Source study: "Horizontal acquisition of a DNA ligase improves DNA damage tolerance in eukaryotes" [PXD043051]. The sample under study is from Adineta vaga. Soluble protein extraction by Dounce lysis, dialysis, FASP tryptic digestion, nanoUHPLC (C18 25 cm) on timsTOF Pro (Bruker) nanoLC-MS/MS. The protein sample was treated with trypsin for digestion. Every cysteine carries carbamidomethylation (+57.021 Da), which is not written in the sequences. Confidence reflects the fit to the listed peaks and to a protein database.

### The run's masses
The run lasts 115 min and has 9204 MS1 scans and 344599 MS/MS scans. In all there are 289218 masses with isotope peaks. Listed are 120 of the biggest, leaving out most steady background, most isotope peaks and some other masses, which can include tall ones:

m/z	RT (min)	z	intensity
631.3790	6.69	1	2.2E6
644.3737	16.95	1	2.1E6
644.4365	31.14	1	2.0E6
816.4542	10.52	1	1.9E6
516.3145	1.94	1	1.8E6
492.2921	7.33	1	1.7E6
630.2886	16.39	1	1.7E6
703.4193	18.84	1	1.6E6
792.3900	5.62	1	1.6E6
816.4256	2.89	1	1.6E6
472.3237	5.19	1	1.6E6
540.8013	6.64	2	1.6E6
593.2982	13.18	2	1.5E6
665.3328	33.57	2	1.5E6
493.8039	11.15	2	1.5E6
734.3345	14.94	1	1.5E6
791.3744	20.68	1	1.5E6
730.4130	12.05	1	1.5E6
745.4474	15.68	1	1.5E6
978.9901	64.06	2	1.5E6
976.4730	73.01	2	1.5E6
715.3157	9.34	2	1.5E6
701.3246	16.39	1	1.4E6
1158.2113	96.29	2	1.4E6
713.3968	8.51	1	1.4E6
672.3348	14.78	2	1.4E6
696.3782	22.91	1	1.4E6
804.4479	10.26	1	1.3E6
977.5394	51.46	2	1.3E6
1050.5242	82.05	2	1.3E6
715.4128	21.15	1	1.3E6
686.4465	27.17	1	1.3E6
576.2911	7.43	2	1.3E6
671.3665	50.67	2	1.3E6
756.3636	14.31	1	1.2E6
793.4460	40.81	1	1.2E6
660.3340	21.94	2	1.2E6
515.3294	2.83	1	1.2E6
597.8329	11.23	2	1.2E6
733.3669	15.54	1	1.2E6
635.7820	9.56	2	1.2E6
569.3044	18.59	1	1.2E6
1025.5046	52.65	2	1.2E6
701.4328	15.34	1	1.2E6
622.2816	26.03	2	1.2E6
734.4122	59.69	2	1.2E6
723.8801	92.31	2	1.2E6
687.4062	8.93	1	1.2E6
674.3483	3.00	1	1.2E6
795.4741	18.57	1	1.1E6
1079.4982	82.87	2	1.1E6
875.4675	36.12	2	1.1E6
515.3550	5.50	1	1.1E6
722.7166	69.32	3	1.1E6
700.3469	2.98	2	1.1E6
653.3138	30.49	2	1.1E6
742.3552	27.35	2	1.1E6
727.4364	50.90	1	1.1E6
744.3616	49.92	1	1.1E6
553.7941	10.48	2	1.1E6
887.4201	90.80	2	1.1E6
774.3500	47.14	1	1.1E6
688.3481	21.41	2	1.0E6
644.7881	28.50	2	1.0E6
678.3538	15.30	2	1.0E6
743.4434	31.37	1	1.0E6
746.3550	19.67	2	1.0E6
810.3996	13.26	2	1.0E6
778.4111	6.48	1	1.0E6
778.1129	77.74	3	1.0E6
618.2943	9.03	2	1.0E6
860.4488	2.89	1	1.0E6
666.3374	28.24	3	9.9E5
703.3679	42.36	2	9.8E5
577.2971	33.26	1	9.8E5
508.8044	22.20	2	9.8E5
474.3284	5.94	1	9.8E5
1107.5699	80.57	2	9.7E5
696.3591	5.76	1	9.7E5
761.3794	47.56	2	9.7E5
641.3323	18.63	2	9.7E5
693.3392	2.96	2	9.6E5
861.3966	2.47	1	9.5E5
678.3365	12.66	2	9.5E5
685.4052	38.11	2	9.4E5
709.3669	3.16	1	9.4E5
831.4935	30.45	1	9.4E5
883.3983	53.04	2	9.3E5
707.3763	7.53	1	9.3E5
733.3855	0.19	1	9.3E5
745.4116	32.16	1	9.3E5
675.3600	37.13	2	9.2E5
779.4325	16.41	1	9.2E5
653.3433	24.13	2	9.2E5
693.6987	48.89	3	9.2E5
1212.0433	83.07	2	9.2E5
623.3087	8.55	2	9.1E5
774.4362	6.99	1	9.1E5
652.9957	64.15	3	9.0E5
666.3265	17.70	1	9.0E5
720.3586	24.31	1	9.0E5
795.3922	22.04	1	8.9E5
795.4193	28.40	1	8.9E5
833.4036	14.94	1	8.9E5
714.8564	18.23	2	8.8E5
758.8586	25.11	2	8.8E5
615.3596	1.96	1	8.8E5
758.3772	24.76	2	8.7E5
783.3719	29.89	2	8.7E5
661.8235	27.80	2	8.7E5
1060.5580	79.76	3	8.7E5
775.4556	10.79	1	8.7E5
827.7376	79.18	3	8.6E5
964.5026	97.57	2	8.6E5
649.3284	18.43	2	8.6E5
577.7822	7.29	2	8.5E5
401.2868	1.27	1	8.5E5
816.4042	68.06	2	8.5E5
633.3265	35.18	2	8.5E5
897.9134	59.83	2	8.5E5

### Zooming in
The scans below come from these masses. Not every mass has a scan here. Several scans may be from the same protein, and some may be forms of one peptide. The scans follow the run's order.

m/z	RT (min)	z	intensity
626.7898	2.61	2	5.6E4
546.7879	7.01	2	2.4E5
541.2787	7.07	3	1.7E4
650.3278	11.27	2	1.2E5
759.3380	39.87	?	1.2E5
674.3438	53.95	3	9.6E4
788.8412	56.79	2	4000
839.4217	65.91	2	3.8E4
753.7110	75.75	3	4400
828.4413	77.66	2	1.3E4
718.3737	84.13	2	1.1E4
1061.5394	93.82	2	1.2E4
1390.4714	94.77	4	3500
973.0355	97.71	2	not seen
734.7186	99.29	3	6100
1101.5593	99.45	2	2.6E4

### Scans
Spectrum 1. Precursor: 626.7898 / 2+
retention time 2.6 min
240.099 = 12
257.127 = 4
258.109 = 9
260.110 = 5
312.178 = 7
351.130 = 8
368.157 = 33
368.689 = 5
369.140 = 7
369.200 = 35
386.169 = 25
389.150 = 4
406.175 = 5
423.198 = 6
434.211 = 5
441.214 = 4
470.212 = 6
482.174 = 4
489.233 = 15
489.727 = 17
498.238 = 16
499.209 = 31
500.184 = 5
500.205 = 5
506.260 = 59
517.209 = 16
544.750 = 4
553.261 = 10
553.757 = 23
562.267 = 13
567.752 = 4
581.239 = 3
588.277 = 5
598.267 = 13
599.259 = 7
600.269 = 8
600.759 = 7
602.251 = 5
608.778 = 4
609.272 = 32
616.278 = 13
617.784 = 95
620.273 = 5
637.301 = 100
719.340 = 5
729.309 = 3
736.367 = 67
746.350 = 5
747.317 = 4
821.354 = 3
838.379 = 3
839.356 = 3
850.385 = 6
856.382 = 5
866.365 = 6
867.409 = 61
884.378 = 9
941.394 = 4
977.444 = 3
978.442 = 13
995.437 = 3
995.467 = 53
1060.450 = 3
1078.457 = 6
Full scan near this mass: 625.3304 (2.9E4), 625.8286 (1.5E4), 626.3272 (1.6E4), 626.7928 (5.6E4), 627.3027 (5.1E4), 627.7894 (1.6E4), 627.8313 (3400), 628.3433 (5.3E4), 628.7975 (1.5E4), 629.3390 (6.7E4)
Ion assignments: 312.178 y2 +HR; 369.200 y3 +G; 506.260 y4 +H; 637.301 y5 +M; 736.367 y6 +V; 368.689 y6(2+); 867.409 y7 +M; 434.211 y7(2+); 995.467 y8 +Q; 498.238 y8(2+); 562.267 y9(2+) +Q; 258.109 b2 +EQ; 386.169 b3 +Q; 517.209 b4 +M; 616.278 b5 +V; 747.317 b6 +M; 884.378 b7 +H; 941.394 b8 +G; 1078.457 b9 +H; 489.233 y4-NH3; 620.273 y5-NH3; 719.340 y6-NH3; 850.385 y7-NH3; 978.442 y8-NH3; 489.727 y8-NH3(2+); 553.757 y9-NH3(2+); 240.099 b2-H2O; 368.157 b3-H2O; 369.140 b3-NH3; 500.184 b4-NH3; 598.267 b5-H2O; 729.309 b6-H2O; 866.365 b7-H2O; 1060.450 b9-H2O; 856.382 a7; 617.784 prec-H2O(2+); 257.127 internal-QQ
Rank 1: EQQMVMHGHR
ID confidence: 99%
From: Translocon Sec61/SecY plug domain-containing protein (EDS130_LOCUS9557, A0A813ZAA3, Adineta ricciae)

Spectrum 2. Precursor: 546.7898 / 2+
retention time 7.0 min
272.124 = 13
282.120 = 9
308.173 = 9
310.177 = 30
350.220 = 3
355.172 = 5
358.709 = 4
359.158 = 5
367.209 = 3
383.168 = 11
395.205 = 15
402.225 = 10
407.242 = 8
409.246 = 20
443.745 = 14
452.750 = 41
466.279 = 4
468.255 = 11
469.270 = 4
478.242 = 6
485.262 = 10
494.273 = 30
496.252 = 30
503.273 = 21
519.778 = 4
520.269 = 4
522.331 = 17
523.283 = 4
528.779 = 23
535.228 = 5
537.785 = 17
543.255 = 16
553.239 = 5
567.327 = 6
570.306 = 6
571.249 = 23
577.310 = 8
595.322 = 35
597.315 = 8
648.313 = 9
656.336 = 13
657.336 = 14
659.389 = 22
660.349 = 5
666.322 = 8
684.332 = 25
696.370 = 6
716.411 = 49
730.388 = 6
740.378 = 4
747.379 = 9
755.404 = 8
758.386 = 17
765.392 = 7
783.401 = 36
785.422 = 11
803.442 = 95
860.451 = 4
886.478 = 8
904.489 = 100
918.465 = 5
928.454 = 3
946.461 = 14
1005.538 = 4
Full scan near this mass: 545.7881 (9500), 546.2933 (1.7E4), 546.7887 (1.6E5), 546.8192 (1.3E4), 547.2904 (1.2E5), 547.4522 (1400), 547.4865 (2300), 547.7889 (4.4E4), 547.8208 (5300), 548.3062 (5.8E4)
Ion assignments: no ion series assigned
Rank 1: unknown

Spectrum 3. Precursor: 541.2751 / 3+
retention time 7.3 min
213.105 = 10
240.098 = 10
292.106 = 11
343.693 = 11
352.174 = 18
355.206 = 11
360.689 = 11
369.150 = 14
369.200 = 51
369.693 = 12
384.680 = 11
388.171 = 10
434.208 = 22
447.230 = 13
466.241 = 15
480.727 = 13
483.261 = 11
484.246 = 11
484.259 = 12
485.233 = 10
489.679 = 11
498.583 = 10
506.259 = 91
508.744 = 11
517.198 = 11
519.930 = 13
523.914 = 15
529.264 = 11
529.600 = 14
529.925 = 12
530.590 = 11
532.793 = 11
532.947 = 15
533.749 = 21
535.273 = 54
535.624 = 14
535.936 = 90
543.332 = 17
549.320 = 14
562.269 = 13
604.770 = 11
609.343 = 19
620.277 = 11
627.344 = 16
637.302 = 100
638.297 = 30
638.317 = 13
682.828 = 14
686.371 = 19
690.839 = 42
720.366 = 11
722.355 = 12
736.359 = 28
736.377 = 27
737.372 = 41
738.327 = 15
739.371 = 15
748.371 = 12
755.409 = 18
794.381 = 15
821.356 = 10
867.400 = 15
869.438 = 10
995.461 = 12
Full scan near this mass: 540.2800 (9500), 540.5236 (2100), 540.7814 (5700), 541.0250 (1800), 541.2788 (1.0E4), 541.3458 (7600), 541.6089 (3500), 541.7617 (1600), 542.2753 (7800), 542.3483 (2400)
Relative to scan 1, the neutral mass is about 369.24 Da heavier. The peaks in common include that scan's y3, y4, y5, y6, y7, y7(2+), y8 and y9(2+). Shifted by that mass: that scan's b2 to 627.344 (b5 here), b3 to 755.409 (b6 here).
Ion assignments: 369.200 y3 +GHR; 506.259 y4 +H; 637.302 y5 +M; 736.359 y6 +V; 867.400 y7 +M; 434.208 y7(2+); 995.461 y8 +Q; 562.269 y9(2+) +Q; 690.839 y11(2+) +KE; 627.344 b5; 755.409 b6 +Q; 352.174 y3-NH3; 620.277 y5-NH3; 609.343 b5-H2O; 369.693 b6-NH3(2+); 484.259 b8-H2O(2+); 535.273 prec-H2O(3+)
Rank 1: QLKEQQMVMHGHR
ID confidence: 99%
From: Translocon Sec61/SecY plug domain-containing protein (EDS130_LOCUS9557, A0A813ZAA3, Adineta ricciae)

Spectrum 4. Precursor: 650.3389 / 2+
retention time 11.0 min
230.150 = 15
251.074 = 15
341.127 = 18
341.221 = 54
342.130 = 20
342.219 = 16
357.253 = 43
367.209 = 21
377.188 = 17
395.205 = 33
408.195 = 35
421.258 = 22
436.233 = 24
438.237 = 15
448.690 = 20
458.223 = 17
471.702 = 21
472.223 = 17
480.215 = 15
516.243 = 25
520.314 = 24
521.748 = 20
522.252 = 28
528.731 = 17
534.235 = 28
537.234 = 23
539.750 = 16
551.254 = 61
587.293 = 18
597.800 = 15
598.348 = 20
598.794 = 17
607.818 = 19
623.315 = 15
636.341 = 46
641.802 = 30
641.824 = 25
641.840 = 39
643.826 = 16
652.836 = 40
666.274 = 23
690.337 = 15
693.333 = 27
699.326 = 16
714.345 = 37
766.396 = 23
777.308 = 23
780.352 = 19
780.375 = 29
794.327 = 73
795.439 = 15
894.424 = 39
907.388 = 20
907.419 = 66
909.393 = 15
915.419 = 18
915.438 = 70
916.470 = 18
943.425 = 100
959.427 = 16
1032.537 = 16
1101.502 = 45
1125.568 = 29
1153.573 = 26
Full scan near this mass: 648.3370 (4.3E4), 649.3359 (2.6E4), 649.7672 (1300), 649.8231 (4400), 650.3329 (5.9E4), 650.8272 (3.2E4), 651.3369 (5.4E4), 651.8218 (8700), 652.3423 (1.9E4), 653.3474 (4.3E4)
Ion assignments: 357.253 y3 +PIK; 520.314 y4 +Y; 795.439 y7 +TSS; 377.188 b3 +YRG; 693.333 b6 +QTS; 780.352 b7 +S; 943.425 b8 +Y; 472.223 b8(2+); 1153.573 b10 +PI; 915.438 a8; 1125.568 a10; 641.824 prec-NH3(2+)
Rank 1: YRGQTSSYPIK
ID confidence: 95%
From: Translocon Sec61/SecY plug domain-containing protein (EDS130_LOCUS9557, A0A813ZAA3, Adineta ricciae)
Probably mixed in: KDDVQQMNPPK (2+, m/z 650.32): 341.221 y3; 458.223 b4; 714.345 b6; 959.427 b8

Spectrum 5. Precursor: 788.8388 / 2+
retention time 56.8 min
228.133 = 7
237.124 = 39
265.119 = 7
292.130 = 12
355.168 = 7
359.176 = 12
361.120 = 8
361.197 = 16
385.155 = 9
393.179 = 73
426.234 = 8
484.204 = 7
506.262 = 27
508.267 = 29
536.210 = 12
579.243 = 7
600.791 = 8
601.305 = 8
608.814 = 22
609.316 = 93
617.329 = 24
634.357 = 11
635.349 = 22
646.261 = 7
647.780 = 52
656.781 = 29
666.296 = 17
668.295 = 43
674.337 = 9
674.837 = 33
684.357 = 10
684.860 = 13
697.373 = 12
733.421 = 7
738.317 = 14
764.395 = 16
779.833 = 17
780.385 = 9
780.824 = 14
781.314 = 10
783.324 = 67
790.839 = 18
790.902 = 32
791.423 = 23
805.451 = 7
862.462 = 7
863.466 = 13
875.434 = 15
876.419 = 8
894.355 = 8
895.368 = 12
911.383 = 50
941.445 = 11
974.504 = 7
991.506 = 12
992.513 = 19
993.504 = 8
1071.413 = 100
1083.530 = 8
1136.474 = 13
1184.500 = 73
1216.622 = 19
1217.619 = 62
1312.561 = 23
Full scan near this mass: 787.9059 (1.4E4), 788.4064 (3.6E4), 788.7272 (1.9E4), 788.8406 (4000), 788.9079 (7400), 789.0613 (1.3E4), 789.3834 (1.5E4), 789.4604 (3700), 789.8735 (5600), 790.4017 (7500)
Ion assignments: 361.197 y2 +WR; 508.267 y3 +F; 668.295 y4 +C; 783.324 y5 +D; 911.383 y6 +Q; 1071.413 y7 +C; 536.210 y7(2+); 1184.500 y8 +L; 1312.561 y9 +Q; 656.781 y9(2+); 738.317 y10(2+) +Y; 265.119 b2 +TY; 393.179 b3 +Q; 506.262 b4 +L; 666.296 b5 +C; 894.355 y6-NH3; 647.780 y9-H2O(2+); 237.124 a2; 779.833 prec-H2O(2+); 292.130 internal-YQ
Rank 1: TYQLCQDCFWR
ID confidence: 99%
From: ZZ-type domain-containing protein (XAT740_LOCUS13254, A0A814GX33, Adineta ricciae)

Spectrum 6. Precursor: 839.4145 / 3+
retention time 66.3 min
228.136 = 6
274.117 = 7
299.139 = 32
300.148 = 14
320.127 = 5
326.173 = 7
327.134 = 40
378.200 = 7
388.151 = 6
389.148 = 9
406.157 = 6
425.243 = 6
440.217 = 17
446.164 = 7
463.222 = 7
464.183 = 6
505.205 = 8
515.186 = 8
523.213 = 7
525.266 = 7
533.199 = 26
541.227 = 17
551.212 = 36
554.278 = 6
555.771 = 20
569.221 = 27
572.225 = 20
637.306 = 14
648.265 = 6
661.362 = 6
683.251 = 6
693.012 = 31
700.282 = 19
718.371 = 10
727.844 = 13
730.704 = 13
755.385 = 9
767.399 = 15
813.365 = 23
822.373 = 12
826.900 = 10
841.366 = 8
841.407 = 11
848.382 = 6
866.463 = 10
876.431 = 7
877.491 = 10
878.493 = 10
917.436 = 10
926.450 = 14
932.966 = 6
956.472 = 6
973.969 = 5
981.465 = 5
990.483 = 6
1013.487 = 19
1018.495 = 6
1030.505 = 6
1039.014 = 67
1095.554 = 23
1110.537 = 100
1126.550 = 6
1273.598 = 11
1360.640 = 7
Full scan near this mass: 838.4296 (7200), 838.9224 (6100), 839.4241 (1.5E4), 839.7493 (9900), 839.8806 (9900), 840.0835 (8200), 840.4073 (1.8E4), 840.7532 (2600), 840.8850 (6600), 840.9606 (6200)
Ion assignments: 877.491 y8; 826.900 y14(2+); 876.431 y15(2+) +V; 932.966 y16(2+) +L; 990.483 y17(2+) +D; 1039.014 y18(2+) +P; 693.012 y18(3+); 1095.554 y19(2+) +L; 730.704 y19(3+); 327.134 b2 +YY; 440.217 b3 +L; 1030.505 y18-NH3(2+); 299.139 a2; 326.173 internal-LPD; 425.243 internal-PDLV; 878.493 y8+i
Rank 1: YYLPDLVEMHNYTPAHSIQPK
ID confidence: 90%
From: Calponin-homology (CH) domain-containing protein (XAT740_LOCUS53856, A0A816E293, Adineta ricciae)

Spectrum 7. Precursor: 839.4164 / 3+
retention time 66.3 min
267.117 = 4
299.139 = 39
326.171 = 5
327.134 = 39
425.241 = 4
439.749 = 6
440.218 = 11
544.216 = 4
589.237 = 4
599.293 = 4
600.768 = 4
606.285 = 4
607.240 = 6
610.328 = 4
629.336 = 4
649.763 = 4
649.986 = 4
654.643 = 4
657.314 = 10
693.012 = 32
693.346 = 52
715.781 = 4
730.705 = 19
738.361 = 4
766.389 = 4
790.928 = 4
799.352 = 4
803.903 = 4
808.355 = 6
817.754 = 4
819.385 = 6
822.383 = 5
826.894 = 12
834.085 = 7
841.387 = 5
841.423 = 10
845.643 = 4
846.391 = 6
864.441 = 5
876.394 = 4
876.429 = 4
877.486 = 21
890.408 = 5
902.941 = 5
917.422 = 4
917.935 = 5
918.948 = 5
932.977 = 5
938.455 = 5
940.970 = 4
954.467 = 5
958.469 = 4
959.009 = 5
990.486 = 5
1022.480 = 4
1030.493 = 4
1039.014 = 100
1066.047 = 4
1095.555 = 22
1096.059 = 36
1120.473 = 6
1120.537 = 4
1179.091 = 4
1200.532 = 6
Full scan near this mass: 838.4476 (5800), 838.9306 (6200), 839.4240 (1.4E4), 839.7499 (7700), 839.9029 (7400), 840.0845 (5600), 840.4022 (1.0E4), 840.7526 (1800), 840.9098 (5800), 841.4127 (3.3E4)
The same precursor as scan 6 and at about the same time. Shared peaks include scan 6's y14(2+), y15(2+), y16(2+), y17(2+), y18(2+), y18(3+), y19(2+) and y19(3+).
Ion assignments: 877.486 y8; 826.894 y14(2+); 876.429 y15(2+) +V; 932.977 y16(2+) +L; 990.486 y17(2+) +D; 1039.014 y18(2+) +P; 693.012 y18(3+); 1095.555 y19(2+) +L; 730.705 y19(3+); 327.134 b2 +YY; 440.218 b3 +L; 1030.493 y18-NH3(2+); 299.139 a2; 326.171 internal-LPD; 425.241 internal-PDLV; 693.346 y18(3+)+i; 1096.059 y19(2+)+i
Rank 1: YYLPDLVEMHNYTPAHSIQPK
ID confidence: 90%
From: Calponin-homology (CH) domain-containing protein (XAT740_LOCUS53856, A0A816E293, Adineta ricciae)

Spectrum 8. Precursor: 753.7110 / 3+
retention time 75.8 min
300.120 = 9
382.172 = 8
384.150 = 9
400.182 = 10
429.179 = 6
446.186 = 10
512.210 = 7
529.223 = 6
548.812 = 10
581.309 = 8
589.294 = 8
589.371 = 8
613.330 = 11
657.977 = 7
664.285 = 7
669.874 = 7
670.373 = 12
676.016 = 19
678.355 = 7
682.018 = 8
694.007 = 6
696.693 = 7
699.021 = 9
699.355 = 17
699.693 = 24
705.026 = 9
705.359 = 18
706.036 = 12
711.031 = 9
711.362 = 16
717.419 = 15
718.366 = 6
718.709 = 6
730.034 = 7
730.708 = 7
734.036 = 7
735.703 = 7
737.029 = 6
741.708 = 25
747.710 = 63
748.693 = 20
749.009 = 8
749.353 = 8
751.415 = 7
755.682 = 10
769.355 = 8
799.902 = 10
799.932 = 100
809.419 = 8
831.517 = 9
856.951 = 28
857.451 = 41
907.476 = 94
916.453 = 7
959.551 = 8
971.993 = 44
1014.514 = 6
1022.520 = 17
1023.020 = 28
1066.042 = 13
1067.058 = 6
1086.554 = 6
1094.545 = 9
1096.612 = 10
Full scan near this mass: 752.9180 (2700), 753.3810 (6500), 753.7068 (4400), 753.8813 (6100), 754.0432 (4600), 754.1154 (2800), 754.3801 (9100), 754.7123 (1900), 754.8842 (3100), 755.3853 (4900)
Ion assignments: 589.371 y5; 717.419 y6 +Q; 959.551 y8 +EL; 1096.612 y9 +H; 548.812 y9(2+); 613.330 y10(2+) +E; 669.874 y11(2+) +L; 751.415 y12(2+) +Y; 799.932 y13(2+) +P; 856.951 y14(2+) +N; 907.476 y15(2+) +T; 971.993 y16(2+) +E; 1022.520 y17(2+) +T; 682.018 y17(3+); 1066.042 y18(2+) +S; 711.031 y18(3+); 1094.545 y19(2+) +G; 730.034 y19(3+); 446.186 b5; 529.223 b6-H2O; 747.710 prec-H2O(3+); 769.355 internal-PYLEHE; 711.362 y18(3+)+i; 857.451 y14(2+)+i; 1023.020 y17(2+)+i
Rank 1: AGSTETNPYLEHELQTLLSR
ID confidence: 99%
From: a variant or close relative of ZZ-type domain-containing protein (XAT740_LOCUS13254, A0A814GX33, Adineta ricciae)

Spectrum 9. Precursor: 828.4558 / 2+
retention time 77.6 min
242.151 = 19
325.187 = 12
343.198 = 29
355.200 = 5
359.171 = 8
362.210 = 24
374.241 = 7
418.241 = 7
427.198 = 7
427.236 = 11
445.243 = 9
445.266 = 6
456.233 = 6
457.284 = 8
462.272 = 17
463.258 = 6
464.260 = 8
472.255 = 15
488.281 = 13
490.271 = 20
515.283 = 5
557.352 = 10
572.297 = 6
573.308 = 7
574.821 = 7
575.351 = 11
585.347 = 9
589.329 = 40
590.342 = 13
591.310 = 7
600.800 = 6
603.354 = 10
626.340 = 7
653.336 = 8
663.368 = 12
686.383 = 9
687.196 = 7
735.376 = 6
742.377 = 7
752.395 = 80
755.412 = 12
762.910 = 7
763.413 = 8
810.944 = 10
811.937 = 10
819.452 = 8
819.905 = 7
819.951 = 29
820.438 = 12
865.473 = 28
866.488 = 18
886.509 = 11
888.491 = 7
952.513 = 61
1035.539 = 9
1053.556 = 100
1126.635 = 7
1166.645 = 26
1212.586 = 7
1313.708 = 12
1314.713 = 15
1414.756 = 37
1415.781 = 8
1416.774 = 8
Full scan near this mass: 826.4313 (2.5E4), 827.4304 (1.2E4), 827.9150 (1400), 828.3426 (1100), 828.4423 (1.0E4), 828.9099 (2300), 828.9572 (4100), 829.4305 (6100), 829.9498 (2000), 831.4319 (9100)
Ion assignments: 374.241 y3 +LNK; 488.281 y4 +N; 589.329 y5 +T; 752.395 y6 +Y; 865.473 y7 +I; 952.513 y8 +S; 1053.556 y9 +T; 1166.645 y10 +L; 1313.708 y11 +F; 1414.756 y12 +T; 242.151 b2 +LQ; 343.198 b3 +T; 490.271 b4 +F; 603.354 b5 +L; 572.297 y5-NH3; 735.376 y6-NH3; 1035.539 y9-H2O; 574.821 y10-H2O(2+); 762.910 y13-H2O(2+); 763.413 y13-NH3(2+); 325.187 b3-H2O; 472.255 b4-H2O; 585.347 b5-H2O; 686.383 b6-H2O; 886.509 b8-H2O; 462.272 a4; 819.452 prec-H2O(2+); 819.951 prec-NH3(2+); 362.210 internal-TFL; 463.258 internal-TFLT; 1314.713 y11+i
Rank 1: LQTFLTSIYTNLNK
ID confidence: 99%
From: ZZ-type domain-containing protein (XAT740_LOCUS13254, A0A814GX33, Adineta ricciae)

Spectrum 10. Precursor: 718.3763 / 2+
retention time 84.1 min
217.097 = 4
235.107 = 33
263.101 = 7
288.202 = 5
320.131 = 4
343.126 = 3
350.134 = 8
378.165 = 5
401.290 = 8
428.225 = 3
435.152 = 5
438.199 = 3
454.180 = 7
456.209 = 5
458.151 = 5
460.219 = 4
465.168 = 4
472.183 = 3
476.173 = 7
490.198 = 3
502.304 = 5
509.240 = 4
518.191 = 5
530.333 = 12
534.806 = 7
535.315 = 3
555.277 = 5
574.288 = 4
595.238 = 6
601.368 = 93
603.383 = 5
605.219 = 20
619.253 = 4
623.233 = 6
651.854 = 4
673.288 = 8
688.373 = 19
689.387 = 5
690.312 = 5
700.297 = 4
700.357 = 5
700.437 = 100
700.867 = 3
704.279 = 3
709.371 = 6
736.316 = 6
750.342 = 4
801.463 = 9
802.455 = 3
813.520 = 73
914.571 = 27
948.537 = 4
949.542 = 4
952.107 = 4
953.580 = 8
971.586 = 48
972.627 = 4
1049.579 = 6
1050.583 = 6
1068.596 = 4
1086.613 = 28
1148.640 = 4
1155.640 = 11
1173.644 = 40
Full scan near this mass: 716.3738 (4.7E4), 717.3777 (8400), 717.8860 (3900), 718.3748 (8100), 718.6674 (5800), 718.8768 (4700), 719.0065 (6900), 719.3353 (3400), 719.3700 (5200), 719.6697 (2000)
Ion assignments: 288.202 y2 +IR; 401.290 y3 +I; 530.333 y4 +E; 601.368 y5 +A; 700.437 y6 +V; 813.520 y7 +L; 914.571 y8 +T; 971.586 y9 +G; 1086.613 y10 +D; 1173.644 y11 +S; 263.101 b2 +DF; 350.134 b3 +S; 465.168 b4 +D; 623.233 b6 +GT; 736.316 b7 +L; 953.580 y9-H2O; 1068.596 y10-H2O; 534.806 y10-H2O(2+); 1155.640 y11-H2O; 651.854 y12-H2O(2+); 605.219 b6-H2O; 235.107 a2; 595.238 a6; 709.371 prec-H2O(2+)
Rank 1: DFSDGTLVAEIIR
ID confidence: 99%
From: Calponin-homology (CH) domain-containing protein (XAT740_LOCUS53856, A0A816E293, Adineta ricciae)

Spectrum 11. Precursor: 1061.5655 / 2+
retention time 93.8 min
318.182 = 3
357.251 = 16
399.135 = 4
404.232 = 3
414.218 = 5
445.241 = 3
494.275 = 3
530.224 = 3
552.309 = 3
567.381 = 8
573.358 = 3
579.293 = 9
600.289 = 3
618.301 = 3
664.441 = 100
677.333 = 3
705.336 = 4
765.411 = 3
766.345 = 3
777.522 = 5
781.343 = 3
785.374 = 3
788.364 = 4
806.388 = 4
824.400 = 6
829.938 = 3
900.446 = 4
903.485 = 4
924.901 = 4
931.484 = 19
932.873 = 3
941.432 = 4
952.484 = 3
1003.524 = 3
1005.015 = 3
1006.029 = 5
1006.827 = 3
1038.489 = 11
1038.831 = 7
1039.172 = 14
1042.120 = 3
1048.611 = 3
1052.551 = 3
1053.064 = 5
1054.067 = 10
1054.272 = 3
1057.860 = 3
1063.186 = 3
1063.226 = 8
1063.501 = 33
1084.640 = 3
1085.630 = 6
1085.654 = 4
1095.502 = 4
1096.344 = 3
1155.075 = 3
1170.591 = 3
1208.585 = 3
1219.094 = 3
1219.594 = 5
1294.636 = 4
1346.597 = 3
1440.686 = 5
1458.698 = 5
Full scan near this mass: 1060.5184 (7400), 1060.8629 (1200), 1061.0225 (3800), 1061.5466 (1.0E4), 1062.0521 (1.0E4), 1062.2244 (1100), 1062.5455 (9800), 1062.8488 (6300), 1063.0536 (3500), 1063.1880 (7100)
Ion assignments: 357.251 y3 +PLK; 567.381 y5 +PI; 664.441 y6 +P; 777.522 y7 +I; 1084.640 y10 +GSY; 931.484 y19(2+); 1005.015 y20(2+) +F; 318.182 b3 +LFG; 579.293 b6 +FGG; 824.400 b9 +GST; 1038.489 b11 +DV; 1095.502 b12 +G; 1458.698 b15 +SYI; 618.301 b7-H2O; 705.336 b8-H2O; 806.388 b9-H2O; 1440.686 b15-H2O; 1052.551 prec-H2O(2+); 1053.064 prec-NH3(2+)
Rank 1: LFGFGGGSTDVGSYIPPIPLK
ID confidence: 99%
From: Uncharacterized protein (EDS130_LOCUS37217, A0A815MKR5, Adineta ricciae)

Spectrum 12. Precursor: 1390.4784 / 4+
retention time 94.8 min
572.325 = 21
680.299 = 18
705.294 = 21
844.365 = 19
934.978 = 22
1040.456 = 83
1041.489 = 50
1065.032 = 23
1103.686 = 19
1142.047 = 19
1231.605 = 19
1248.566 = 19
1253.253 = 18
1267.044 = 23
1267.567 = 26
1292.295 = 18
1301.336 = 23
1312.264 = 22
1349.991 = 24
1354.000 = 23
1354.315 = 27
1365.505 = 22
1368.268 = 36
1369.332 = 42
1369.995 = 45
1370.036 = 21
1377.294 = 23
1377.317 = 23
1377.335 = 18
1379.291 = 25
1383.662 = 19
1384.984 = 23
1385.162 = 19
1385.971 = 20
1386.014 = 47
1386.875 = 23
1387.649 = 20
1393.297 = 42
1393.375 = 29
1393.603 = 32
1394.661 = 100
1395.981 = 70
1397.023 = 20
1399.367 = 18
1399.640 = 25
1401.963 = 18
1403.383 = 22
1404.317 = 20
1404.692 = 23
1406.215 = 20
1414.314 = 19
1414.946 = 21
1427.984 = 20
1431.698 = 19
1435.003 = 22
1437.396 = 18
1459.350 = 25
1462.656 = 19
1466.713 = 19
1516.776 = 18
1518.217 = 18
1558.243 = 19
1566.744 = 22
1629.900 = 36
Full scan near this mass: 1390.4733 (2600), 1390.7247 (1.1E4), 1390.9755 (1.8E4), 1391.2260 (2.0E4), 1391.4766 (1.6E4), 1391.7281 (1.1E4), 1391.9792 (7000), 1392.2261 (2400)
Ion assignments: no ion series assigned
Rank 1: not identified

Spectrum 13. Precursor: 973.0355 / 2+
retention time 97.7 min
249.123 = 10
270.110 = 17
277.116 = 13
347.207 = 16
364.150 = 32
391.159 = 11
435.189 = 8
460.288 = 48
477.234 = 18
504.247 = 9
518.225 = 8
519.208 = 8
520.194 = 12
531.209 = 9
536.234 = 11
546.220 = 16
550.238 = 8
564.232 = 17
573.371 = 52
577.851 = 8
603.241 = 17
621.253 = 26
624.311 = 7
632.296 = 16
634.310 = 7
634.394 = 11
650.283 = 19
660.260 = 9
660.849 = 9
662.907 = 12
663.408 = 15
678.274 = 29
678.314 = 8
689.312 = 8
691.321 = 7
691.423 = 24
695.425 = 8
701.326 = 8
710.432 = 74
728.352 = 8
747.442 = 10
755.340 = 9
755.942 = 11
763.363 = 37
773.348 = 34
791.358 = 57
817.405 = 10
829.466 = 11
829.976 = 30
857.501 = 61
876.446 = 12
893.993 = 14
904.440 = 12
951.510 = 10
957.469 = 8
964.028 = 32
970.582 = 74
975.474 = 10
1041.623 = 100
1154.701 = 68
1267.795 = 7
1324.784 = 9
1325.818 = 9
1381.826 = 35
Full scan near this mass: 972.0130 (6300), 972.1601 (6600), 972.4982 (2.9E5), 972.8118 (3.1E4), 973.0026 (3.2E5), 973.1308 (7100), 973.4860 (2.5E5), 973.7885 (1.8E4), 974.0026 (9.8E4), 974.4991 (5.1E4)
Ion assignments: 347.207 y3 +ATR; 460.288 y4 +L; 573.371 y5 +L; 710.432 y6 +H; 857.501 y7 +F; 970.582 y8 +L; 1041.623 y9 +A; 1154.701 y10 +I; 577.851 y10(2+); 1267.795 y11 +I; 634.394 y11(2+); 662.907 y12(2+) +G; 1381.826 y13 +G; 691.423 y13(2+); 755.942 y14(2+) +E; 829.466 y15(2+) +F; 893.993 y16(2+) +E; 435.189 b4; 564.232 b5 +E; 621.253 b6 +G; 678.274 b7 +G; 791.358 b8 +I; 904.440 b9 +I; 975.474 b10 +A; 747.442 y14-NH3(2+); 270.110 b3-H2O; 546.220 b5-H2O; 603.241 b6-H2O; 660.260 b7-H2O; 773.348 b8-H2O; 957.469 b10-H2O; 536.234 a5; 650.283 a7; 763.363 a8; 876.446 a9; 964.028 prec-H2O(2+); 391.159 internal-FEGG; 663.408 y12(2+)+i
Rank 1: GTEFEGGIIALFHLLATR
ID confidence: 99%
From: Translocon Sec61/SecY plug domain-containing protein (EDS130_LOCUS9557, A0A813ZAA3, Adineta ricciae)

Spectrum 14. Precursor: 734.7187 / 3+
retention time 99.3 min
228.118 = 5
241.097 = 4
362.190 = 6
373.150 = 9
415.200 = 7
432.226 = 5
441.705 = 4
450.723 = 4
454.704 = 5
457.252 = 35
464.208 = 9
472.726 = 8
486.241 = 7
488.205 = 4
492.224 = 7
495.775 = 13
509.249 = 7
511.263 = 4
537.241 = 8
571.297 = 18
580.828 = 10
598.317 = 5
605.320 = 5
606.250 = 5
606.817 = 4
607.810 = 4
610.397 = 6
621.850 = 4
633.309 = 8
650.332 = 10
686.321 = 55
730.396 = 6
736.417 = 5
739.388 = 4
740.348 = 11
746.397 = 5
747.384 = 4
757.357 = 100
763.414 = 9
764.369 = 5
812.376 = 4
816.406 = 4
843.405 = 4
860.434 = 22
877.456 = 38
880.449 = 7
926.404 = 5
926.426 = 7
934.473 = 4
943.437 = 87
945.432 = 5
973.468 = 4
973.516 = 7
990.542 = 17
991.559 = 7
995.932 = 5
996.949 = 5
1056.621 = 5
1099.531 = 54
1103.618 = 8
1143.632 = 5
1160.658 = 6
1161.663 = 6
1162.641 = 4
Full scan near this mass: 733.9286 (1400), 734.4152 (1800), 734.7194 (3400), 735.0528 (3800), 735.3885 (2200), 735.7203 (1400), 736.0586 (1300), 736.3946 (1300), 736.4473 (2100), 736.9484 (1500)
Ion assignments: 457.252 y4; 571.297 y5 +N; 686.321 y6 +D; 757.357 y7 +A; 943.437 y8 +W; 1099.531 y10 +GV; 606.817 y11(2+) +L; 537.241 b5; 650.332 b6 +L; 763.414 b7 +I; 877.456 b8 +N; 990.542 b9 +L; 1103.618 b10 +L; 1160.658 b11 +G; 926.404 y8-NH3; 373.150 b4-NH3; 633.309 b6-NH3; 746.397 b7-NH3; 860.434 b8-NH3; 973.516 b9-NH3; 1143.632 b11-NH3; 509.249 a5; 432.226 internal-GNFL; 1161.663 b11+i
Rank 1: FAGNFLINLLGVWADNGPQR
ID confidence: 50%
Not ruled out: FAGNFIINLLGVWADNGPQR, probability 50%
From: Translocon Sec61/SecY plug domain-containing protein (EDS130_LOCUS9557, A0A813ZAA3, Adineta ricciae)

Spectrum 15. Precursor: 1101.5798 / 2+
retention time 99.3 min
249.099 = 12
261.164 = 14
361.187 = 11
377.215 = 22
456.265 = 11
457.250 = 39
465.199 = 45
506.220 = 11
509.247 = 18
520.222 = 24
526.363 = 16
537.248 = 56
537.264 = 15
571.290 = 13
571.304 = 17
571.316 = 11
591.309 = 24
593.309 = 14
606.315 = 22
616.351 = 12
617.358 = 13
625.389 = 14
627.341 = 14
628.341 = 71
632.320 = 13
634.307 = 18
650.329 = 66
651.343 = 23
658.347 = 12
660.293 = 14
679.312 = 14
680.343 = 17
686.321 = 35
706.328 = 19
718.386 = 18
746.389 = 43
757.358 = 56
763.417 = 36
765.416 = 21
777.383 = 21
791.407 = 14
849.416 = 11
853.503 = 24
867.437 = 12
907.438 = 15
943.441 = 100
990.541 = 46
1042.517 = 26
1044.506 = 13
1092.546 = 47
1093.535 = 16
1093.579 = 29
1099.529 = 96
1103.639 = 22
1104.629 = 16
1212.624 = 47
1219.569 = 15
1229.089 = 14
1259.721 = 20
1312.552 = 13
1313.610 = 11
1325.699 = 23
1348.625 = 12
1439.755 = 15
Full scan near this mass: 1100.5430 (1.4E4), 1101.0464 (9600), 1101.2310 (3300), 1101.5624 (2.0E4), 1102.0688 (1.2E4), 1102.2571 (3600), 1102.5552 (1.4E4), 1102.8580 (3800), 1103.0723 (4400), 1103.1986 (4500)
Ion assignments: 457.250 y4; 571.290 y5 +N; 686.321 y6 +D; 757.358 y7 +A; 943.441 y8 +W; 1042.517 y9 +V; 1099.529 y10 +G; 1212.624 y11 +L; 1325.699 y12 +L; 1439.755 y13 +N; 537.248 b5; 650.329 b6 +L; 763.417 b7 +I; 990.541 b9 +NL; 1103.639 b10 +L; 1259.721 b12 +GV; 520.222 b5-NH3; 632.320 b6-H2O; 746.389 b7-NH3; 456.265 internal-LGVW
Rank 1: FAGNFLINLLGVWADNGPQR
ID confidence: 50%
Not ruled out: FAGNFIINLLGVWADNGPQR, probability 50%
From: Translocon Sec61/SecY plug domain-containing protein (EDS130_LOCUS9557, A0A813ZAA3, Adineta ricciae)

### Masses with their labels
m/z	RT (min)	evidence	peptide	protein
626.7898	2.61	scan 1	EQQMVMHGHR	Translocon Sec61/SecY plug domain-containing protein (A0A813ZAA3)
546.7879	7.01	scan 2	unlabelled	-
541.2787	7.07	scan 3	QLKEQQMVMHGHR	Translocon Sec61/SecY plug domain-containing protein (A0A813ZAA3)
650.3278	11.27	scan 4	YRGQTSSYPIK	Translocon Sec61/SecY plug domain-containing protein (A0A813ZAA3)
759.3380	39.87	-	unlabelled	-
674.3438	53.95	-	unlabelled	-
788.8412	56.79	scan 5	TYQLCQDCFWR	ZZ-type domain-containing protein (A0A814GX33)
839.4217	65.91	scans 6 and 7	YYLPDLVEMHNYTPAHSIQPK	Calponin-homology (CH) domain-containing protein (A0A816E293)
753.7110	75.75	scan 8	AGSTETNPYLEHELQTLLSR	a variant or close relative of ZZ-type domain-containing protein (A0A814GX33)
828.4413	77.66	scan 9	LQTFLTSIYTNLNK	ZZ-type domain-containing protein (A0A814GX33)
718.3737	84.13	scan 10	DFSDGTLVAEIIR	Calponin-homology (CH) domain-containing protein (A0A816E293)
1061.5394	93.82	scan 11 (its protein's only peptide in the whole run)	LFGFGGGSTDVGSYIPPIPLK	Uncharacterized protein (A0A815MKR5) (rests on one peptide)
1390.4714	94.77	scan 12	unlabelled	-
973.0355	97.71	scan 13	GTEFEGGIIALFHLLATR	Translocon Sec61/SecY plug domain-containing protein (A0A813ZAA3)
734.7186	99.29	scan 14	FAGNFLINLLGVWADNGPQR (I or L uncertain)	Translocon Sec61/SecY plug domain-containing protein (A0A813ZAA3)
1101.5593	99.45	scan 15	FAGNFLINLLGVWADNGPQR (I or L uncertain)	Translocon Sec61/SecY plug domain-containing protein (A0A813ZAA3)

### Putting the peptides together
- Scans 1, 3, 4, 13, 14 and 15: 5 peptides of Translocon Sec61/SecY plug domain-containing protein (EDS130_LOCUS9557, A0A813ZAA3, Adineta ricciae). These scans cover residues 222-239, 288-298, 328-347 and 406-418 of its 489 residues.
- Scans 5, 8 and 9: 3 peptides of ZZ-type domain-containing protein (XAT740_LOCUS13254, A0A814GX33, Adineta ricciae) or of its close relatives.
- Scans 6, 7 and 10: 2 peptides of Calponin-homology (CH) domain-containing protein (XAT740_LOCUS53856, A0A816E293, Adineta ricciae). These scans cover residues 34-67 of its 225 residues.